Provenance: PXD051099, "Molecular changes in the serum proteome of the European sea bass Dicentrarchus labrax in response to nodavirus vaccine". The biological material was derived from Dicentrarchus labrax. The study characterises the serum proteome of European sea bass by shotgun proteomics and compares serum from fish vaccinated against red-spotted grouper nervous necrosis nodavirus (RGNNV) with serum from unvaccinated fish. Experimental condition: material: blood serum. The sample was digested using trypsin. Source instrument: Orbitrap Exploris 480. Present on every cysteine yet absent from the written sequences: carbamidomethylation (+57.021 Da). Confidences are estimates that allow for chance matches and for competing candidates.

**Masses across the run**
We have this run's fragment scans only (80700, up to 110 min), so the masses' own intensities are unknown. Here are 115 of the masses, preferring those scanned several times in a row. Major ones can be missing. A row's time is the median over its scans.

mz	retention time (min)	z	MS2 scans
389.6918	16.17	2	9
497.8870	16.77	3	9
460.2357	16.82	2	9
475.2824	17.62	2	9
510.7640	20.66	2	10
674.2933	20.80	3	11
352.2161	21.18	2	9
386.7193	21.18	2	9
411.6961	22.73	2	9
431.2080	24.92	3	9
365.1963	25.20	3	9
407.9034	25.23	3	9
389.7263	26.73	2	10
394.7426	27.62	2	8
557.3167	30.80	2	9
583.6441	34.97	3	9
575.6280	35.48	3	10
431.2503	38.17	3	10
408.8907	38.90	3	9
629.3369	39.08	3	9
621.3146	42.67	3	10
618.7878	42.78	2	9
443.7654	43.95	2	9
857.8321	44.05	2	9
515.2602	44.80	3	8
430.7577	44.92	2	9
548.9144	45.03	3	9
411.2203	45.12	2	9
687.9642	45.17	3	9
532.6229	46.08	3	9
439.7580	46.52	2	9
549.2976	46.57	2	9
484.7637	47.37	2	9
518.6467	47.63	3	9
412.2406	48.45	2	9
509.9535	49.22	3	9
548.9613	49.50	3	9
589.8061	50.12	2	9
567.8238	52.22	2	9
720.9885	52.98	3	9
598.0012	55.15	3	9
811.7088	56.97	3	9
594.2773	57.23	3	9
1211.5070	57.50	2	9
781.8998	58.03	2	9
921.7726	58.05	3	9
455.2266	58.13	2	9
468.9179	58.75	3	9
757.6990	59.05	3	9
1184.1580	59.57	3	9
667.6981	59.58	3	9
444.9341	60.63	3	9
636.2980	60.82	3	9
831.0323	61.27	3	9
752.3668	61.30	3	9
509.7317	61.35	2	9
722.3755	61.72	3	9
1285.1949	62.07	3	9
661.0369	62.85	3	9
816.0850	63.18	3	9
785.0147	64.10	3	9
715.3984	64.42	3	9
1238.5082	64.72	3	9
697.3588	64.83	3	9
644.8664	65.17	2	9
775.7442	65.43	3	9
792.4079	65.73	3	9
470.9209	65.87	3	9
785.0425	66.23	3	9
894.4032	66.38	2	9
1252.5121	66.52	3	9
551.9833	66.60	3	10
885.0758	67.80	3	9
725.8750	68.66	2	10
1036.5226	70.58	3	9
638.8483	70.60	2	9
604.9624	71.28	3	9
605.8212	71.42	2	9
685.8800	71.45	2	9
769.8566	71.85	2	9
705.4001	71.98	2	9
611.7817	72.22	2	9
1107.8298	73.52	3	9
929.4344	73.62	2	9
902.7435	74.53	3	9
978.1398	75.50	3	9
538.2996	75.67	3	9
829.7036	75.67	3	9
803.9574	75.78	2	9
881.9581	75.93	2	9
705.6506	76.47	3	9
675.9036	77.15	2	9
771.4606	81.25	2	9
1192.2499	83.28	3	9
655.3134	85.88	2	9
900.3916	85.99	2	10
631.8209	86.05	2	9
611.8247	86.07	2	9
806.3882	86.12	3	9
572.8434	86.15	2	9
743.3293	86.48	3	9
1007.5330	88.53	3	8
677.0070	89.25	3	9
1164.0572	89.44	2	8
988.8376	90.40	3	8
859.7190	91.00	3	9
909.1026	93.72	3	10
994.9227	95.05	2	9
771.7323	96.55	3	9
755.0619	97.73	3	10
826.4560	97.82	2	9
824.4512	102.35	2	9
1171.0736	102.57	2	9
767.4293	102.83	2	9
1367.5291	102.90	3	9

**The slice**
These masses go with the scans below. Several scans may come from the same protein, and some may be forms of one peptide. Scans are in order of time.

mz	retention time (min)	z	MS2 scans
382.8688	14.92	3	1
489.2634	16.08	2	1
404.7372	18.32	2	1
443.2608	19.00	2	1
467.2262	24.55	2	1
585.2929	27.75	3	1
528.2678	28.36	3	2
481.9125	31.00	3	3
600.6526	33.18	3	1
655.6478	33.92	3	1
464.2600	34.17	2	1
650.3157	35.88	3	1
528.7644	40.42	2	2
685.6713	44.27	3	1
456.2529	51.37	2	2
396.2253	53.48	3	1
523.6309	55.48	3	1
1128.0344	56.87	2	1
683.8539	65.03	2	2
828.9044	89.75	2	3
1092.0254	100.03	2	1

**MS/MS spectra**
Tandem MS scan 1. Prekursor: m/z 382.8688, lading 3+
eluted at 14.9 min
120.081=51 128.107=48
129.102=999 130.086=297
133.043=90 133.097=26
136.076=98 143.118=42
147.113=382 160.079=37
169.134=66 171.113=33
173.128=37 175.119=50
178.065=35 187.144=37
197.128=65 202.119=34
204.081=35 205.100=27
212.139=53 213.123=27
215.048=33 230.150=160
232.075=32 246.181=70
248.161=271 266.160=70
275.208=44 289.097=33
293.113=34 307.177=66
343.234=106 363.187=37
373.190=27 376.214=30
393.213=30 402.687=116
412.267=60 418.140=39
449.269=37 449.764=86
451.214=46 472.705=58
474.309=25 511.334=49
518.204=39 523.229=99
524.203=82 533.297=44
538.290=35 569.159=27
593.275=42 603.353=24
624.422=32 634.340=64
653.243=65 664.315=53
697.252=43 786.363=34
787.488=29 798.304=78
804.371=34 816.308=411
Proposed peptide: RKDGTMDPVK
Reliability: very likely
Source protein: protein-glutamine gamma-glutamyltransferase (f13a1b, A0A8C4F060)
What each peak is:
- 129.102: y1-H2O
- 147.113: y1
- 130.086: y1-NH3
- 402.687: b7 2+
- 343.234: y3
- 246.181: y2
- 451.214: b8 2+
- 786.363: b7-H2O
- 804.371: b7
Further peaks fit a co-eluting peptide: ACQYIVHKK (3+, m/z 382.87): b2 232.075, y2 275.208, y3 412.267, y4 511.334, y5 624.422, y6 787.488

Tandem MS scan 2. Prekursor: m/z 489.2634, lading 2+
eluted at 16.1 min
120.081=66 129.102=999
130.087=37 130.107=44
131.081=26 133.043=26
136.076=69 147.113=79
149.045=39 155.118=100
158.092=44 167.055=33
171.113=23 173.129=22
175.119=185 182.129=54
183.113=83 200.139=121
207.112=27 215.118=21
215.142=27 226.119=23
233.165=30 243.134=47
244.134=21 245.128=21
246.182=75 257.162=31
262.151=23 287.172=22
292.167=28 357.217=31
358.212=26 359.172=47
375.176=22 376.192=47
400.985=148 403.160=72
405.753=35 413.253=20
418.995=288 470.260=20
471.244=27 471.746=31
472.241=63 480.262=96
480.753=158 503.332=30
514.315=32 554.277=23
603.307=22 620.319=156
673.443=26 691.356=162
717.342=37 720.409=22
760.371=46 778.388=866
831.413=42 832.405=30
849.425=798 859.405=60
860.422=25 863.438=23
Proposed peptide: KASAMLNSR
Reliability: near certain
Source protein: protein-glutamine gamma-glutamyltransferase (f13a1b, A0A8C4F060)
What each peak is:
- 778.388: y7
- 849.425: y8
- 175.119: y1
- 691.356: y6
- 480.753: parent-NH3 2+
- 620.319: y5
- 200.139: b2
- 480.262: parent-H2O 2+
- 183.113: b2-NH3
- 182.129: b2-H2O
- 359.172: internal MLN
- 376.192: y3
- 760.371: y7-H2O
- 158.092: y1-NH3
- 831.413: y8-H2O
- 832.405: y8-NH3
- 358.212: b4
- 262.151: y2
- 287.172: b3
- 245.128: b5 2+

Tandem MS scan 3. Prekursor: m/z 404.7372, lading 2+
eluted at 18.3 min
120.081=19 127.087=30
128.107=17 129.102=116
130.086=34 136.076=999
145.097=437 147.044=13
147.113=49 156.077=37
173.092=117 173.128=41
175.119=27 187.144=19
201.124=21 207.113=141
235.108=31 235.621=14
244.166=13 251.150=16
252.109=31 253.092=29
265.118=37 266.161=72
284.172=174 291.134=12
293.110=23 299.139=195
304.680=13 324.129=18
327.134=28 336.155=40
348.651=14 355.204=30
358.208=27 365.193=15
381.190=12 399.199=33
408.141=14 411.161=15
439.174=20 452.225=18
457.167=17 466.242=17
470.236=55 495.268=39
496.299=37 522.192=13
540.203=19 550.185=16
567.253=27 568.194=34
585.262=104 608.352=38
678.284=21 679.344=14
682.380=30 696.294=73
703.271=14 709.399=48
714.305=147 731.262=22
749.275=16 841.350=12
Proposed peptide: VTLHNPK
Reliability: very likely
Source protein: protein-glutamine gamma-glutamyltransferase (f13a1b, A0A8C4F060)
What each peak is:
- 129.102: y1-H2O
- 147.113: y1
- 709.399: y6
- 173.128: a2
- 495.268: y4
- 608.352: y5
- 130.086: y1-NH3
- 355.204: y6 2+
- 358.208: y3
- 201.124: b2
- 244.166: y2
- 304.680: y5 2+

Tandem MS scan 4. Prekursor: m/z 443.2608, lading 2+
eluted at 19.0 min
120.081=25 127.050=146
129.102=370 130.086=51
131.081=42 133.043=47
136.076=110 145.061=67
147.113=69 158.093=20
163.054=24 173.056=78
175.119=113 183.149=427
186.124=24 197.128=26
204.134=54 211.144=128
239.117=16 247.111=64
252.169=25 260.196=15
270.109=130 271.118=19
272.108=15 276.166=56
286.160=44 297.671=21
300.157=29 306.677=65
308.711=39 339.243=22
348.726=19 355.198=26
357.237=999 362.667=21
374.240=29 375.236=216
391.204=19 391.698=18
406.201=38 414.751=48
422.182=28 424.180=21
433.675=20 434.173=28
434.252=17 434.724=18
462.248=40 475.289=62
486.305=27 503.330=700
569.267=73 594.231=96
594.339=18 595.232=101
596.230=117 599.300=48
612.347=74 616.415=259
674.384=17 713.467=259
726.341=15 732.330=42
Proposed peptide: GDPIKVTR
Reliability: near certain
Source protein: protein-glutamine gamma-glutamyltransferase (f13a1b, A0A8C4F060)
What each peak is:
- 357.237: y6 2+
- 503.330: y4
- 183.149: internal PI-CO
- 616.415: y5
- 713.467: y6
- 375.236: y3
- 270.109: b3
- 211.144: internal PI
- 175.119: y1
- 173.056: b2
- 145.061: a2
- 276.166: y2
- 414.751: y7 2+
- 308.711: y5 2+
- 486.305: y4-NH3
- 252.169: y4 2+
- 158.093: y1-NH3
- 348.726: y6-NH3 2+
- 434.252: parent-H2O 2+

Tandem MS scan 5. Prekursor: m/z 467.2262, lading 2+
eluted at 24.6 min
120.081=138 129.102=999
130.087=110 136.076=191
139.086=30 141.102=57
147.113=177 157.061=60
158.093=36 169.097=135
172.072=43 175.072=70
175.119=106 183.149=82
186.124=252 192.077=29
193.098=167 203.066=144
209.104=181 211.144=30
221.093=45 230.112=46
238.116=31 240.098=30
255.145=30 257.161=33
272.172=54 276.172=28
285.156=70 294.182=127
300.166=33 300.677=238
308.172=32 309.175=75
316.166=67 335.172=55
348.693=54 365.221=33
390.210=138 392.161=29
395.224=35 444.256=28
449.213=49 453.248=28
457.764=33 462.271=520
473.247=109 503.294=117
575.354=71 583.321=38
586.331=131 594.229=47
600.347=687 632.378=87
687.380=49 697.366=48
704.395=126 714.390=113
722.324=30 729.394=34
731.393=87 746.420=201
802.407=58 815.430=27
Proposed peptide: SDMPITNR
Reliability: near certain
Source protein: protein-glutamine gamma-glutamyltransferase (f13a1b, A0A8C4F060)
What each peak is:
- 600.347: y5
- 300.677: y5 2+
- 203.066: b2
- 390.210: y3
- 503.294: y4
- 175.119: y1
- 731.393: y6
- 175.072: a2
- 583.321: y5-NH3
- 158.093: y1-NH3
Further peaks fit a co-eluting peptide: GKNGIPAFK (2+, m/z 466.27): y1 147.113, b2 186.124, y2 294.182, b3 300.166, y3 365.221, y4 462.271, y5 575.354, y6 632.378, y7 746.420

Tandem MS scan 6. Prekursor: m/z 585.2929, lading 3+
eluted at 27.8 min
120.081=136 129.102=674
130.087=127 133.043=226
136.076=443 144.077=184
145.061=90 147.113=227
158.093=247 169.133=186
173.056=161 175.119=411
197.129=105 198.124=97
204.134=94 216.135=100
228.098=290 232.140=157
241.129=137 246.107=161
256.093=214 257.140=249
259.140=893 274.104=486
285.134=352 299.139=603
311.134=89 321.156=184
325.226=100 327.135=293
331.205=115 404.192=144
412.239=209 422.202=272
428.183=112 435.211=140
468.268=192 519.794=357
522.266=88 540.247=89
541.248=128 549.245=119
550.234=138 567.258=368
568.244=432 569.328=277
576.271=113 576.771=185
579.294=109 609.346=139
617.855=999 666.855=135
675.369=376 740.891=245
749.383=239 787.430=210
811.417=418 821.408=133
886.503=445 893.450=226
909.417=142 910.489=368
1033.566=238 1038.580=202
Proposed peptide: DGTMDPVKVNQTHVGR
Reliability: near certain
Source protein: protein-glutamine gamma-glutamyltransferase (f13a1b, A0A8C4F060)
What each peak is:
- 617.855: y11 2+
- 274.104: b3
- 811.417: y7
- 175.119: y1
- 675.369: y12 2+
- 910.489: y8
- 519.794: y9 2+
- 569.328: y10 2+
- 158.093: y1-NH3
- 740.891: y13 2+
- 256.093: b3-H2O
- 1038.580: y9
- 468.268: y4
- 246.107: a3
- 173.056: b2
- 232.140: y2
- 609.346: y11-NH3 2+
- 666.855: y12-NH3 2+
- 331.205: y3
- 579.294: parent-H2O 3+
- 325.226: internal PVK
- 145.061: a2

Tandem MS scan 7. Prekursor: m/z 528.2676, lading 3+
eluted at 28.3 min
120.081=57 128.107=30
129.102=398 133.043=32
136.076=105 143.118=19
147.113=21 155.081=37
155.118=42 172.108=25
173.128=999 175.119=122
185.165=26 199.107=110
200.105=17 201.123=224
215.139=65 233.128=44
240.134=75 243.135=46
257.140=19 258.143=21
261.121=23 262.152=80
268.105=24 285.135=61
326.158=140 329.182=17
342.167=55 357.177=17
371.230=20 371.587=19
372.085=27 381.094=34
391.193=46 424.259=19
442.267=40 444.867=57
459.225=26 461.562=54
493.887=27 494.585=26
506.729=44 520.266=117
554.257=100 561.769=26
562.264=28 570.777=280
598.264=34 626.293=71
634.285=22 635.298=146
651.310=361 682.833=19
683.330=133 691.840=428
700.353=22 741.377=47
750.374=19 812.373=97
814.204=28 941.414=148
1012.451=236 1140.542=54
Proposed peptide: TVLEKAEEYGCKR
Reliability: near certain
Source protein: protein-glutamine gamma-glutamyltransferase (f13a1b, A0A8C4F060)
What each peak is:
- 173.128: a2
- 691.840: y11 2+
- 570.777: y9 2+
- 1012.451: y8
- 201.123: b2
- 941.414: y7
- 635.298: y10 2+
- 683.330: y5
- 175.119: y1
- 520.266: y4
- 136.076: Imm-Y
- 812.373: y6
- 240.134: internal EK-H2O
- 626.293: y10-H2O 2+
- 215.139: internal LE-CO
- 342.167: y5 2+
- 461.562: y11 3+
- 1140.542: y9
- 741.377: y12 2+
- 243.135: internal LE
- 506.729: y8 2+
- 442.267: internal LEKA
- 133.043: Imm-C(cam)
- 562.264: y9-NH3 2+
- 561.769: y9-H2O 2+
- 494.585: y12 3+
- 258.143: internal EK
- 371.230: internal LEK
- 682.833: y11-H2O 2+
- 329.182: internal EKA

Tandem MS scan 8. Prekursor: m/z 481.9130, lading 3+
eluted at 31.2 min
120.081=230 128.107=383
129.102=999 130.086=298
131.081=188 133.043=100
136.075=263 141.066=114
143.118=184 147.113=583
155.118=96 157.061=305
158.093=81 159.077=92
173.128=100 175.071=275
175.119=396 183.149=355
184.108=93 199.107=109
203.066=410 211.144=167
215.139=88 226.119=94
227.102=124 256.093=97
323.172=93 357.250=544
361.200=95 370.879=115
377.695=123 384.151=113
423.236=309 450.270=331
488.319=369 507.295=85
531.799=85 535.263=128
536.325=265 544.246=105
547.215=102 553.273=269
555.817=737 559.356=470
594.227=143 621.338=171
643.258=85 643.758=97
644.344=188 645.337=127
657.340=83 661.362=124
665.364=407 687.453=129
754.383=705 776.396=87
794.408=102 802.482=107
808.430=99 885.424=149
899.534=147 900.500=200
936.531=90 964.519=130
Proposed peptide: SDMPITNRGDPIK
Reliability: near certain
Source protein: protein-glutamine gamma-glutamyltransferase (f13a1b, A0A8C4F060)
What each peak is:
- 129.102: y1-H2O
- 555.817: y10 2+
- 147.113: y1
- 357.250: y3
- 203.066: b2
- 130.086: y1-NH3
- 175.071: a2
- 621.338: y11 2+
- 370.879: y10 3+
- 544.246: b5
- 507.295: y9 2+

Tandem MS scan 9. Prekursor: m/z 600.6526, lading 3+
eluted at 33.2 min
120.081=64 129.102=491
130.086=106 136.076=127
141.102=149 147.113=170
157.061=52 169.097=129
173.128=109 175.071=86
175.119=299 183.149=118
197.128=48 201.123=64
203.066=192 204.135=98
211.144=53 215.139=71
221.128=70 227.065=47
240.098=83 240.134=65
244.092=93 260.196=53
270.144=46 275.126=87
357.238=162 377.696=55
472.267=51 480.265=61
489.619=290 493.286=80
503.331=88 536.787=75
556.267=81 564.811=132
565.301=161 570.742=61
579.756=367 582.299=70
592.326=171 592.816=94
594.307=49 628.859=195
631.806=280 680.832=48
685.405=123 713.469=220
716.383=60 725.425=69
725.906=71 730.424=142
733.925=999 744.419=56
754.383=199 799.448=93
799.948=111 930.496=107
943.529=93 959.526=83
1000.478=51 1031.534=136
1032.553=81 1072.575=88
Relative to scan 8, the neutral mass is about 356.22 Da heavier. Recurring here: scan 8's b2. Shifted by that mass, divided by the ion's charge: that scan's y1 to 503.331 (y4 here), y3 to 713.469 (y6 here), y9 2+ to 685.405 (y12 2+ here), y10 2+ to 733.925 (y13 2+ here), y10 3+ to 489.619 (y13 3+ here).
Proposed peptide: SDMPITNRGDPIKVTR
Reliability: very likely
Source protein: protein-glutamine gamma-glutamyltransferase (f13a1b, A0A8C4F060)
What each peak is:
- 733.925: y13 2+
- 175.119: y1
- 489.619: y13 3+
- 713.469: y6
- 754.383: b14-NH3 2+
- 628.859: y11 2+
- 203.066: b2
- 357.238: y6 2+
- 685.405: y12 2+
- 799.948: y14 2+ M+1
- 799.448: y14 2+
- 503.331: y4
- 175.071: a2

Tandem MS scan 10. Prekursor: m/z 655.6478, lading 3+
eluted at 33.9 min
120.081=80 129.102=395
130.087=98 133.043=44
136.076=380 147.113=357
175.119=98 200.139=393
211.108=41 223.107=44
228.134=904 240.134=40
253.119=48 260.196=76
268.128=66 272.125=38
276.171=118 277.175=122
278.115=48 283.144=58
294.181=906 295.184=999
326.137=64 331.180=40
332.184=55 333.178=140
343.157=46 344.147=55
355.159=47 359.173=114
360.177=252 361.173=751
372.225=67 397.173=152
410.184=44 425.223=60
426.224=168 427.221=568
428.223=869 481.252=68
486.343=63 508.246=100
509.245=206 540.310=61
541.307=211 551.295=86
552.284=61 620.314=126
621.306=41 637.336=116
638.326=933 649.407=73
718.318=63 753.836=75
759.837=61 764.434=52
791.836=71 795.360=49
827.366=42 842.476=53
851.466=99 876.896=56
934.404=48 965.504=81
Proposed peptide: M(ox)QHHTVSYNSDYLVVR
Reliability: very likely
Source protein: protein-glutamine gamma-glutamyltransferase (f13a1b, A0A8C4F060)
What each peak is:
- 136.076: Imm-Y
- 851.466: y7
- 175.119: y1
- 965.504: y8
- 649.407: y5
- 326.137: b5 2+
- 486.343: y4
- 764.434: y6
- 410.184: b7-H2O 2+

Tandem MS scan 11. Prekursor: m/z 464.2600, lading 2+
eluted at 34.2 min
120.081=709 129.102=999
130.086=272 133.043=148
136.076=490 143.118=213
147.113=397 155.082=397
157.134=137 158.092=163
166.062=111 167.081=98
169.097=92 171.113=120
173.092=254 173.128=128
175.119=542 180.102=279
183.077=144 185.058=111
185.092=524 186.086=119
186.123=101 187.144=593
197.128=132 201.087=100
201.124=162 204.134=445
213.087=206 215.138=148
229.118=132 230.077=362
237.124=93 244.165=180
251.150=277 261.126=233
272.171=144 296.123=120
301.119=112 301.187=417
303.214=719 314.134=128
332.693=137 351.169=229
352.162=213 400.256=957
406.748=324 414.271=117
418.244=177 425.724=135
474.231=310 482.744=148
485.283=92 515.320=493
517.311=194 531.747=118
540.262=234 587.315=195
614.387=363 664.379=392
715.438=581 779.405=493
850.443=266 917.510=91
Proposed peptide: DPTVTIGPK
Reliability: near certain
Source protein: protein-glutamine gamma-glutamyltransferase (f13a1b, A0A8C4F060)
What each peak is:
- 129.102: y1-H2O
- 715.438: y7
- 185.092: a2
- 515.320: y5
- 301.187: y3
- 147.113: y1
- 614.387: y6
- 406.748: y8 2+
- 130.086: y1-NH3
- 213.087: b2
- 244.165: y2
- 314.134: b3
- 296.123: b3-H2O
- 414.271: y4

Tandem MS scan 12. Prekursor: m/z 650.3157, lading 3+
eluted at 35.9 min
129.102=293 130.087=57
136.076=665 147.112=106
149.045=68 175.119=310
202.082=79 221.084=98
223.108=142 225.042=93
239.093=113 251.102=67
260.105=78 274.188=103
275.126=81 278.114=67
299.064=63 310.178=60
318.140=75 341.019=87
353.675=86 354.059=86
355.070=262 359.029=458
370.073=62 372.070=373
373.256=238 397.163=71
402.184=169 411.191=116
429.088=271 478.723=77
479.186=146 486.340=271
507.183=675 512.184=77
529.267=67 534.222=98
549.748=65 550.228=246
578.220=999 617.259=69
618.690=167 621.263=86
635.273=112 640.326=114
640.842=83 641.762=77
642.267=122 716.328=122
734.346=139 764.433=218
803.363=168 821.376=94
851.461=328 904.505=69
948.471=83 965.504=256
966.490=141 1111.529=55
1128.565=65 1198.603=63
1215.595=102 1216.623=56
Against scan 10, the neutral mass is about 16.00 Da lighter. Recurring here: scan 10's y1, y4, y6, y7 and y8. Shifted by that mass, divided by the ion's charge: scan 10's b5 2+ to 318.140.
Proposed peptide: MQHHTVSYNSDYLVVR
Reliability: near certain
Source protein: protein-glutamine gamma-glutamyltransferase (f13a1b, A0A8C4F060)
What each peak is:
- 136.076: Imm-Y
- 851.461: y7
- 175.119: y1
- 486.340: y4
- 965.504: y8
- 373.256: y3
- 764.433: y6
- 402.184: b7-H2O 2+
- 803.363: b7-H2O
- 223.108: internal SY-CO
- 734.346: b6
- 716.328: b6-H2O
- 642.267: b11-NH3 2+
- 411.191: b7 2+
- 635.273: b5
- 274.188: y2
- 1215.595: y10
- 534.222: b4
- 821.376: b7
- 948.471: y8-NH3
- 275.126: internal HH
- 202.082: internal NS
- 260.105: b2
- 641.762: b11-H2O 2+
- 318.140: b5 2+
- 397.163: b3
- 617.259: b5-H2O
- 278.114: internal YN
- 251.102: internal SY
- 549.748: b9 2+
- 1128.565: y9
- 1111.529: y9-NH3

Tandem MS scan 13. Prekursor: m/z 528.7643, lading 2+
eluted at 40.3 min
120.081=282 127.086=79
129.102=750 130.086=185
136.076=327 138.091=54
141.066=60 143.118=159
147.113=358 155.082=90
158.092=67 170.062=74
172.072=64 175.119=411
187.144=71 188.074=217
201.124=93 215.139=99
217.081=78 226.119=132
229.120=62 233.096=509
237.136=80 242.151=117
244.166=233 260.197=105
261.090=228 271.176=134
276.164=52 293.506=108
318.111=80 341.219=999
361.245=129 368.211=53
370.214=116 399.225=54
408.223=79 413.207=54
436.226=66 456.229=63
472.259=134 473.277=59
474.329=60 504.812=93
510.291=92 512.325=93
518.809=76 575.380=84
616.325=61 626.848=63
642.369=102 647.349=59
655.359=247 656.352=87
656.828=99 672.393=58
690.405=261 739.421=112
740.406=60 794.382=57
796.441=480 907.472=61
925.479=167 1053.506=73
Proposed peptide: MEGPGLMPPK
Reliability: near certain
Source protein: protein-glutamine gamma-glutamyltransferase (f13a1b, A0A8C4F060)
What each peak is:
- 341.219: y3
- 129.102: y1-H2O
- 233.096: a2
- 796.441: y8
- 147.113: y1
- 244.166: y2
- 261.090: b2
- 130.086: y1-NH3
- 925.479: y9
- 472.259: y4
- 370.214: y7 2+
- 739.421: y7
- 642.369: y6
- 318.111: b3
- 907.472: y9-H2O

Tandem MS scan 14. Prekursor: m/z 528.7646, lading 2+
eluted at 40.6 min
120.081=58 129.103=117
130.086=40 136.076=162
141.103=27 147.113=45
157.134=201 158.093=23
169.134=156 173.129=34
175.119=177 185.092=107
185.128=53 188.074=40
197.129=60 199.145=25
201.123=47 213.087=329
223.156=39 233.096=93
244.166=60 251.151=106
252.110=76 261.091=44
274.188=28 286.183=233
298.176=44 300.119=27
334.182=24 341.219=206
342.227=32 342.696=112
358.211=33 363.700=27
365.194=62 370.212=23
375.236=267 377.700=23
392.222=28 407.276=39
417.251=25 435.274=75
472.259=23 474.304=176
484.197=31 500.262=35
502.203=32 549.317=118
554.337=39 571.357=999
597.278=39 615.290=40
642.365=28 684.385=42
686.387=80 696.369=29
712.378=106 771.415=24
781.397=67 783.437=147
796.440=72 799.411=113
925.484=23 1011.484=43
The same precursor as scan 13 and at about the same time. Recurring here: that scan's y1, y2, y3, y4, y6, y7 2+, y8 and y9.
Proposed peptide: MEGPGLMPPK
Reliability: very likely
Source protein: protein-glutamine gamma-glutamyltransferase (f13a1b, A0A8C4F060)
What each peak is:
- 341.219: y3
- 129.103: y1-H2O
- 233.096: a2
- 796.440: y8
- 244.166: y2
- 147.113: y1
- 261.091: b2
- 130.086: y1-NH3
- 642.365: y6
- 925.484: y9
- 472.259: y4
- 370.212: y7 2+

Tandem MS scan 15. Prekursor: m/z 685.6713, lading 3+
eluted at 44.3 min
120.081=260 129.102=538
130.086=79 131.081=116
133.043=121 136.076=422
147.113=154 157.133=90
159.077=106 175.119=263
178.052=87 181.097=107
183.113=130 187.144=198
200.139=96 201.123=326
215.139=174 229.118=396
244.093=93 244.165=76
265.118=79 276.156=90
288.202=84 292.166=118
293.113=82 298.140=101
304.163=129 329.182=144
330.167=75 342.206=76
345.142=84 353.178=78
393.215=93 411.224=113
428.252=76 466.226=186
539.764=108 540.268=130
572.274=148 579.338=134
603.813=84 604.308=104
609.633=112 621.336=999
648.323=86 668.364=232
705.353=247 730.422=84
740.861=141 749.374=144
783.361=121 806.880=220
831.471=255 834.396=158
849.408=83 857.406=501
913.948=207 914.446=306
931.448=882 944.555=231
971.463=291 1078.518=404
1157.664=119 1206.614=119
Proposed peptide: LDITDQYKFPEGSKEER
Reliability: near certain
Source protein: protein-glutamine gamma-glutamyltransferase (f13a1b, A0A8C4F060)
What each peak is:
- 931.448: y8
- 857.406: y14 2+
- 136.076: Imm-Y
- 1078.518: y9
- 229.118: b2
- 201.123: a2
- 914.446: y15 2+ M+1
- 971.463: y16 2+
- 175.119: y1
- 120.081: Imm-F
- 705.353: y6
- 806.880: y13 2+
- 913.948: y15 2+
- 187.144: internal IT-CO
- 466.226: y8 2+
- 215.139: internal IT
- 834.396: y7
- 749.374: y12 2+
- 740.861: y12-NH3 2+
- 540.268: b5-H2O
- 304.163: y2
- 1206.614: y10
- 292.166: internal YK
- 609.633: y15 3+
- 539.764: y9 2+
- 244.093: internal DQ
- 648.323: y5
- 345.142: internal TDQ
- 603.813: y10 2+
- 849.408: b7
- 353.178: y6 2+
- 342.206: b3
- 330.167: internal DIT

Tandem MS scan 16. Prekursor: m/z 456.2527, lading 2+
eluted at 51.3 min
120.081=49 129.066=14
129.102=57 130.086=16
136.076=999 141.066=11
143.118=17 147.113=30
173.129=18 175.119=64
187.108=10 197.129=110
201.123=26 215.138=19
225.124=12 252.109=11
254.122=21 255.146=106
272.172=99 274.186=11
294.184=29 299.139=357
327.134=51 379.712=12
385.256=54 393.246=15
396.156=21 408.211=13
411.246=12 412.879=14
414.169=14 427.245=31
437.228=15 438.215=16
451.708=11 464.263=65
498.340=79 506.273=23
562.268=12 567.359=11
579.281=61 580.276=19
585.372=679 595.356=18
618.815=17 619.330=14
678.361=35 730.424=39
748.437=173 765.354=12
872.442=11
Proposed peptide: YYSLIPR
Reliability: near certain
Source protein: protein-glutamine gamma-glutamyltransferase (f13a1b, A0A8C4F060)
What each peak is:
- 136.076: Imm-Y
- 585.372: y5
- 299.139: a2
- 748.437: y6
- 255.146: y2-NH3
- 272.172: y2
- 498.340: y4
- 175.119: y1
- 385.256: y3
- 327.134: b2
- 730.424: y6-H2O
- 201.123: internal SL
- 396.156: b3-H2O
- 173.129: internal SL-CO
- 414.169: b3
- 567.359: y5-H2O

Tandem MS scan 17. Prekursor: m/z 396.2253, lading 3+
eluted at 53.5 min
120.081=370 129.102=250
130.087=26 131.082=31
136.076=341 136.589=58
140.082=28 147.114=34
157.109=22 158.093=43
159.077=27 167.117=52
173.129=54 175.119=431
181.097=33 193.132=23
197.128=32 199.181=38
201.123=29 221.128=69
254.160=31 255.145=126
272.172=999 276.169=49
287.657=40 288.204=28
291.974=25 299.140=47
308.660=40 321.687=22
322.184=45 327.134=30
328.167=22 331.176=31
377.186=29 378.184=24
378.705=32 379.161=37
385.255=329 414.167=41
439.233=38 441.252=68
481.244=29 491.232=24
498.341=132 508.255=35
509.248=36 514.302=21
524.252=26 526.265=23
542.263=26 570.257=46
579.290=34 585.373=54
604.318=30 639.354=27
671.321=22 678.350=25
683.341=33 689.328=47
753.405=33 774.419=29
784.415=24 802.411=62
Relative to scan 16, this peptide measures about 275.16 Da heavier. The peaks in common include scan 16's y1, y2, y3, y4 and y5. Moved by the same mass: that scan's b3 to 689.328 (b5 here).
Proposed peptide: FKYYSLIPR
Reliability: near certain
Source protein: protein-glutamine gamma-glutamyltransferase (f13a1b, A0A8C4F060)
What each peak is:
- 272.172: y2
- 175.119: y1
- 120.081: Imm-F
- 136.076: Imm-Y
- 385.255: y3
- 498.341: y4
- 255.145: y2-NH3
- 802.411: b6
- 136.589: y2 2+
- 585.373: y5
- 173.129: internal SL-CO
- 276.169: b2
- 299.140: internal YY-CO
- 689.328: b5
- 158.093: y1-NH3
- 414.167: internal YYS
- 439.233: b3
- 254.160: y2-H2O
- 327.134: internal YY
- 774.419: a6
- 201.123: internal SL
- 542.263: internal KYYS
- 193.132: y3 2+
- 671.321: b5-H2O
- 157.109: y1-H2O

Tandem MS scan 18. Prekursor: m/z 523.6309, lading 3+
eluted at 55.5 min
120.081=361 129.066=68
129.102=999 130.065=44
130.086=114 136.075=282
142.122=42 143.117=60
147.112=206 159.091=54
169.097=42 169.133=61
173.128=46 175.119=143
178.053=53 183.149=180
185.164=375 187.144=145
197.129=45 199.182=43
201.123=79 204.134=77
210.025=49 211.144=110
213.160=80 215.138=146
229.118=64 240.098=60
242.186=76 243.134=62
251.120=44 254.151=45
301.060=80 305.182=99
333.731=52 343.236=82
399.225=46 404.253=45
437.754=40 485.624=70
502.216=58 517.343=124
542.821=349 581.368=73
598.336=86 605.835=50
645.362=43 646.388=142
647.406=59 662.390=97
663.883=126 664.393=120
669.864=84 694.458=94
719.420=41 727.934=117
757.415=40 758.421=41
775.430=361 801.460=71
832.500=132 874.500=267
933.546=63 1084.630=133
Proposed peptide: LVEQANLHFIVTGK
Reliability: near certain
Source protein: protein-glutamine gamma-glutamyltransferase (f13a1b, A0A8C4F060)
What each peak is:
- 129.102: y1-H2O
- 185.164: a2
- 120.081: Imm-F
- 147.112: y1
- 646.388: y6-H2O
- 517.343: y5
- 664.393: y6
- 130.086: y1-NH3
- 305.182: y3
- 669.864: y12-H2O 2+
- 213.160: b2
- 204.134: y2
- 801.460: y7
- 605.835: y11-NH3 2+
- 404.253: y4

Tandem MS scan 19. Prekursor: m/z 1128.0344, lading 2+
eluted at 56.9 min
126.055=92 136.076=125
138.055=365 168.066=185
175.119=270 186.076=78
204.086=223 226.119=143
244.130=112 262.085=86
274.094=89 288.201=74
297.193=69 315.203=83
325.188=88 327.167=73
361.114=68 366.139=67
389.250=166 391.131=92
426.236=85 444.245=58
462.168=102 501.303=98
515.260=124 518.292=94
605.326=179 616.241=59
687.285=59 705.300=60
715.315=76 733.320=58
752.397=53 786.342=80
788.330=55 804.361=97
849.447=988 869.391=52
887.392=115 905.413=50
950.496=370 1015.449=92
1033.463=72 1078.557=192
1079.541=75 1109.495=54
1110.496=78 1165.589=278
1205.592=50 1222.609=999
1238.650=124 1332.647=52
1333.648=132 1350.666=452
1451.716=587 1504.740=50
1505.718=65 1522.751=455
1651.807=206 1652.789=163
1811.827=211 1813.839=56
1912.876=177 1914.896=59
Proposed peptide: VGSVTCEATQGSQTPFSETLR
Reliability: likely
What each peak is:
- 1222.609: y11
- 849.447: y7
- 1451.716: y13
- 1522.751: y14
- 1350.666: y12
- 950.496: y8
- 1165.589: y10
- 175.119: y1
- 1811.827: y16
- 1651.807: y15
- 1078.557: y9
- 605.326: y5
- 1912.876: y17
- 389.250: y3
- 226.119: b3-H2O
- 1333.648: y12-NH3
- 887.392: b9-H2O
- 244.130: b3
- 462.168: internal TCEA
- 804.361: b8
- 518.292: y4
- 391.131: internal TCE
- 1015.449: b10-H2O
- 325.188: b4-H2O
- 262.085: internal TC
- 426.236: b5-H2O
- 786.342: b8-H2O
- 715.315: b7-H2O
- 288.201: y2
- 327.167: internal QTP
- 1033.463: b10
- 1505.718: y14-NH3
- 444.245: b5
- 733.320: b7
- 752.397: y6
- 1332.647: y12-H2O
- 905.413: b9
- 1504.740: y14-H2O
- 1205.592: y11-NH3

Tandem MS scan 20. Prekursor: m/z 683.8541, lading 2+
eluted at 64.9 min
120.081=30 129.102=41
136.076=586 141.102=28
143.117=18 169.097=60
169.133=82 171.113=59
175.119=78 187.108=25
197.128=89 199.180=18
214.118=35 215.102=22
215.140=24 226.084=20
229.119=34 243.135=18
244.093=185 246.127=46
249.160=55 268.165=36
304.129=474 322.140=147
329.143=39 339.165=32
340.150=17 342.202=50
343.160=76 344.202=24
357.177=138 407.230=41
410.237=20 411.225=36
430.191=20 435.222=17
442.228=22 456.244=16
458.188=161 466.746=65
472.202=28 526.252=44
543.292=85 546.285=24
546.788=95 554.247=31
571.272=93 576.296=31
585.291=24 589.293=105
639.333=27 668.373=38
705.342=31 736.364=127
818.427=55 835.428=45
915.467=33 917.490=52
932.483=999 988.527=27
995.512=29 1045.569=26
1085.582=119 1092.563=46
Proposed peptide: GTYIPVFPTSER
Reliability: near certain
Source protein: protein-glutamine gamma-glutamyltransferase (f13a1b, A0A8C4F060)
What each peak is:
- 932.483: y8
- 136.076: Imm-Y
- 304.129: b3-H2O
- 322.140: b3
- 736.364: y6
- 589.293: y5
- 197.128: internal PV
- 169.133: internal PV-CO
- 175.119: y1
- 466.746: y8 2+
- 835.428: y7
- 407.230: a4
- 915.467: y8-NH3
- 120.081: Imm-F
- 1045.569: y9
- 435.222: b4

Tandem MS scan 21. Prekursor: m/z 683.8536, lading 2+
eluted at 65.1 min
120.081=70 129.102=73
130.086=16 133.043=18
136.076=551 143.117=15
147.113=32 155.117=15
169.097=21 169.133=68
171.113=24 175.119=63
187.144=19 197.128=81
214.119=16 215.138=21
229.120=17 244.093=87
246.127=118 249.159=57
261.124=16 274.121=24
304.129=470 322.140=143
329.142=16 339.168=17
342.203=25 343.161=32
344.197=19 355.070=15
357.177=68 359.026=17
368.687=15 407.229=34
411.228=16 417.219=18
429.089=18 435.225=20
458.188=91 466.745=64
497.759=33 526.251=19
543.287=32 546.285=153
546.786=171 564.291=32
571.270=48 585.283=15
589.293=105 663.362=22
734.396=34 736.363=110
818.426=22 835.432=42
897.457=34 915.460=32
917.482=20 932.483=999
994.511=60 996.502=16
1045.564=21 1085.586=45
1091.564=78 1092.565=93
Same precursor as scan 20 and at about the same time. Shared peaks include scan 20's b4, y1, y5, y6, y7, y8, y8 2+ and y9.
Proposed peptide: GTYIPVFPTSER
Reliability: near certain
Source protein: protein-glutamine gamma-glutamyltransferase (f13a1b, A0A8C4F060)
What each peak is:
- 932.483: y8
- 136.076: Imm-Y
- 304.129: b3-H2O
- 322.140: b3
- 736.363: y6
- 589.293: y5
- 197.128: internal PV
- 120.081: Imm-F
- 169.133: internal PV-CO
- 466.745: y8 2+
- 175.119: y1
- 835.432: y7
- 407.229: a4
- 915.460: y8-NH3
- 1045.564: y9
- 435.225: b4
- 344.197: internal PVF
- 368.687: y6 2+

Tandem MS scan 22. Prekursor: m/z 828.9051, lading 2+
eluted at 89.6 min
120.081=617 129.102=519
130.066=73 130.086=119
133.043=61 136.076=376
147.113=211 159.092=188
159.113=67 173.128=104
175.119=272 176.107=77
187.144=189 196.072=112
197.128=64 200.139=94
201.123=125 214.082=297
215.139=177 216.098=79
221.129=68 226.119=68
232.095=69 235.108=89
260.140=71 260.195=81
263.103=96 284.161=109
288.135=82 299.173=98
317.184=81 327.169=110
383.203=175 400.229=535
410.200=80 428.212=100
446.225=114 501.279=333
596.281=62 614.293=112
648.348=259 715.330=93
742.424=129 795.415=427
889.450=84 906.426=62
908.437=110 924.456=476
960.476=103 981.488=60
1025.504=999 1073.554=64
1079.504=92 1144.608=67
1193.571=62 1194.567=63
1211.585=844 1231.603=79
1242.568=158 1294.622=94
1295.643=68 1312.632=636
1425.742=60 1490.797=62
Proposed peptide: GSSLTWTEFFTPQR
Reliability: near certain
Source protein: protein-glutamine gamma-glutamyltransferase (f13a1b, A0A8C4F060)
What each peak is:
- 1025.504: y8
- 1211.585: y9
- 1312.632: y10
- 120.081: Imm-F
- 400.229: y3
- 924.456: y7
- 795.415: y6
- 501.279: y4
- 214.082: b3-H2O
- 175.119: y1
- 648.348: y5
- 187.144: internal LT-CO
- 159.092: Imm-W
- 215.139: internal LT
- 383.203: y3-NH3
- 201.123: internal SL
- 446.225: b5
- 614.293: b6-H2O
- 327.169: b4-H2O
- 173.128: internal SL-CO
- 428.212: b5-H2O
- 1294.622: y10-H2O
- 288.135: internal TW
- 260.140: internal TW-CO
- 232.095: b3
- 226.119: internal PQ
- 197.128: internal LT-H2O
- 1194.567: y9-NH3
- 1193.571: y9-H2O

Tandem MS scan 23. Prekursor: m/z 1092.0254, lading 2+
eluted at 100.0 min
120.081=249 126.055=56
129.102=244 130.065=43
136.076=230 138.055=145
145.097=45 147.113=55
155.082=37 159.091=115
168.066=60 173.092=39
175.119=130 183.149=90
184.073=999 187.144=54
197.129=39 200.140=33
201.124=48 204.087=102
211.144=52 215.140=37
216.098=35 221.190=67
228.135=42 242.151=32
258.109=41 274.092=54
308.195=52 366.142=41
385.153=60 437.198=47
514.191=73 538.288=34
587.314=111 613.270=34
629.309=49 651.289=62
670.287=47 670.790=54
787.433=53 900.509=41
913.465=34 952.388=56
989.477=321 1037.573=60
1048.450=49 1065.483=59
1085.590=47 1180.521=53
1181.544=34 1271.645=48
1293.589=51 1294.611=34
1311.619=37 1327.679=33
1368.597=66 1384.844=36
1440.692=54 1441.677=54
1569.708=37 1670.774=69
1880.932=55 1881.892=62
Proposed peptide: GFPPLTEFLDIWDVDMMR at M+1
Reliability: near certain
Source protein: protein-glutamine gamma-glutamyltransferase (f13a1b, A0A8C4F060)
What each peak is:
- 989.477: y16 2+
- 120.081: Imm-F
- 175.119: y1
- 159.091: Imm-W
- 1670.774: y13
- 651.289: y5
- 1065.483: y8
- 952.388: y7
- 1440.692: y11
- 1180.521: y9
- 308.195: internal PPL
- 1293.589: y10
- 1048.450: y8-NH3
- 437.198: y3
- 1569.708: y12
- 538.288: internal PPLTE

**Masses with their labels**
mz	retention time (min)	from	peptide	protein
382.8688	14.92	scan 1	RKDGTMDPVK	f13a1b
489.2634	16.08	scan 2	KASAMLNSR	f13a1b
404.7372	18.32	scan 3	VTLHNPK	f13a1b
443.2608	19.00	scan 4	GDPIKVTR	f13a1b
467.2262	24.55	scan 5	SDMPITNR	f13a1b
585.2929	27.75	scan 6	DGTMDPVKVNQTHVGR	f13a1b
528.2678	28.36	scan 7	TVLEKAEEYGCKR	f13a1b
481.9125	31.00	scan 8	SDMPITNRGDPIK	f13a1b
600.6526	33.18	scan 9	SDMPITNRGDPIKVTR	f13a1b
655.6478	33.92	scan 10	M(ox)QHHTVSYNSDYLVVR	f13a1b
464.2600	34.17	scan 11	DPTVTIGPK	f13a1b
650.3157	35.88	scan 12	MQHHTVSYNSDYLVVR	f13a1b
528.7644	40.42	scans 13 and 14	MEGPGLMPPK	f13a1b
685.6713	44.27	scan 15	LDITDQYKFPEGSKEER	f13a1b
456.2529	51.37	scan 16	YYSLIPR	f13a1b
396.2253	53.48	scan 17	FKYYSLIPR	f13a1b
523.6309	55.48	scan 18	LVEQANLHFIVTGK	f13a1b
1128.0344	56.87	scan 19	VGSVTCEATQGSQTPFSETLR (uncertain)	-
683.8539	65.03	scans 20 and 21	GTYIPVFPTSER	f13a1b
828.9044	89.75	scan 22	GSSLTWTEFFTPQR	f13a1b
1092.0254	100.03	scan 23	GFPPLTEFLDIWDVDMMR at M+1	f13a1b

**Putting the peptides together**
- Scans 1, 2, 3, 4, 5, 6, 7, 8, 9, 10, 11, 12, 13, 14, 15, 16, 17, 18, 20, 21, 22 and 23: 19 peptides of protein-glutamine gamma-glutamyltransferase (f13a1b, A0A8C4F060). These scans cover residues 57-74, 82-97, 134-145, 264-288, 464-481, 494-523, 587-595, 613-626, 640-646 and 682-714 of its 742 residues.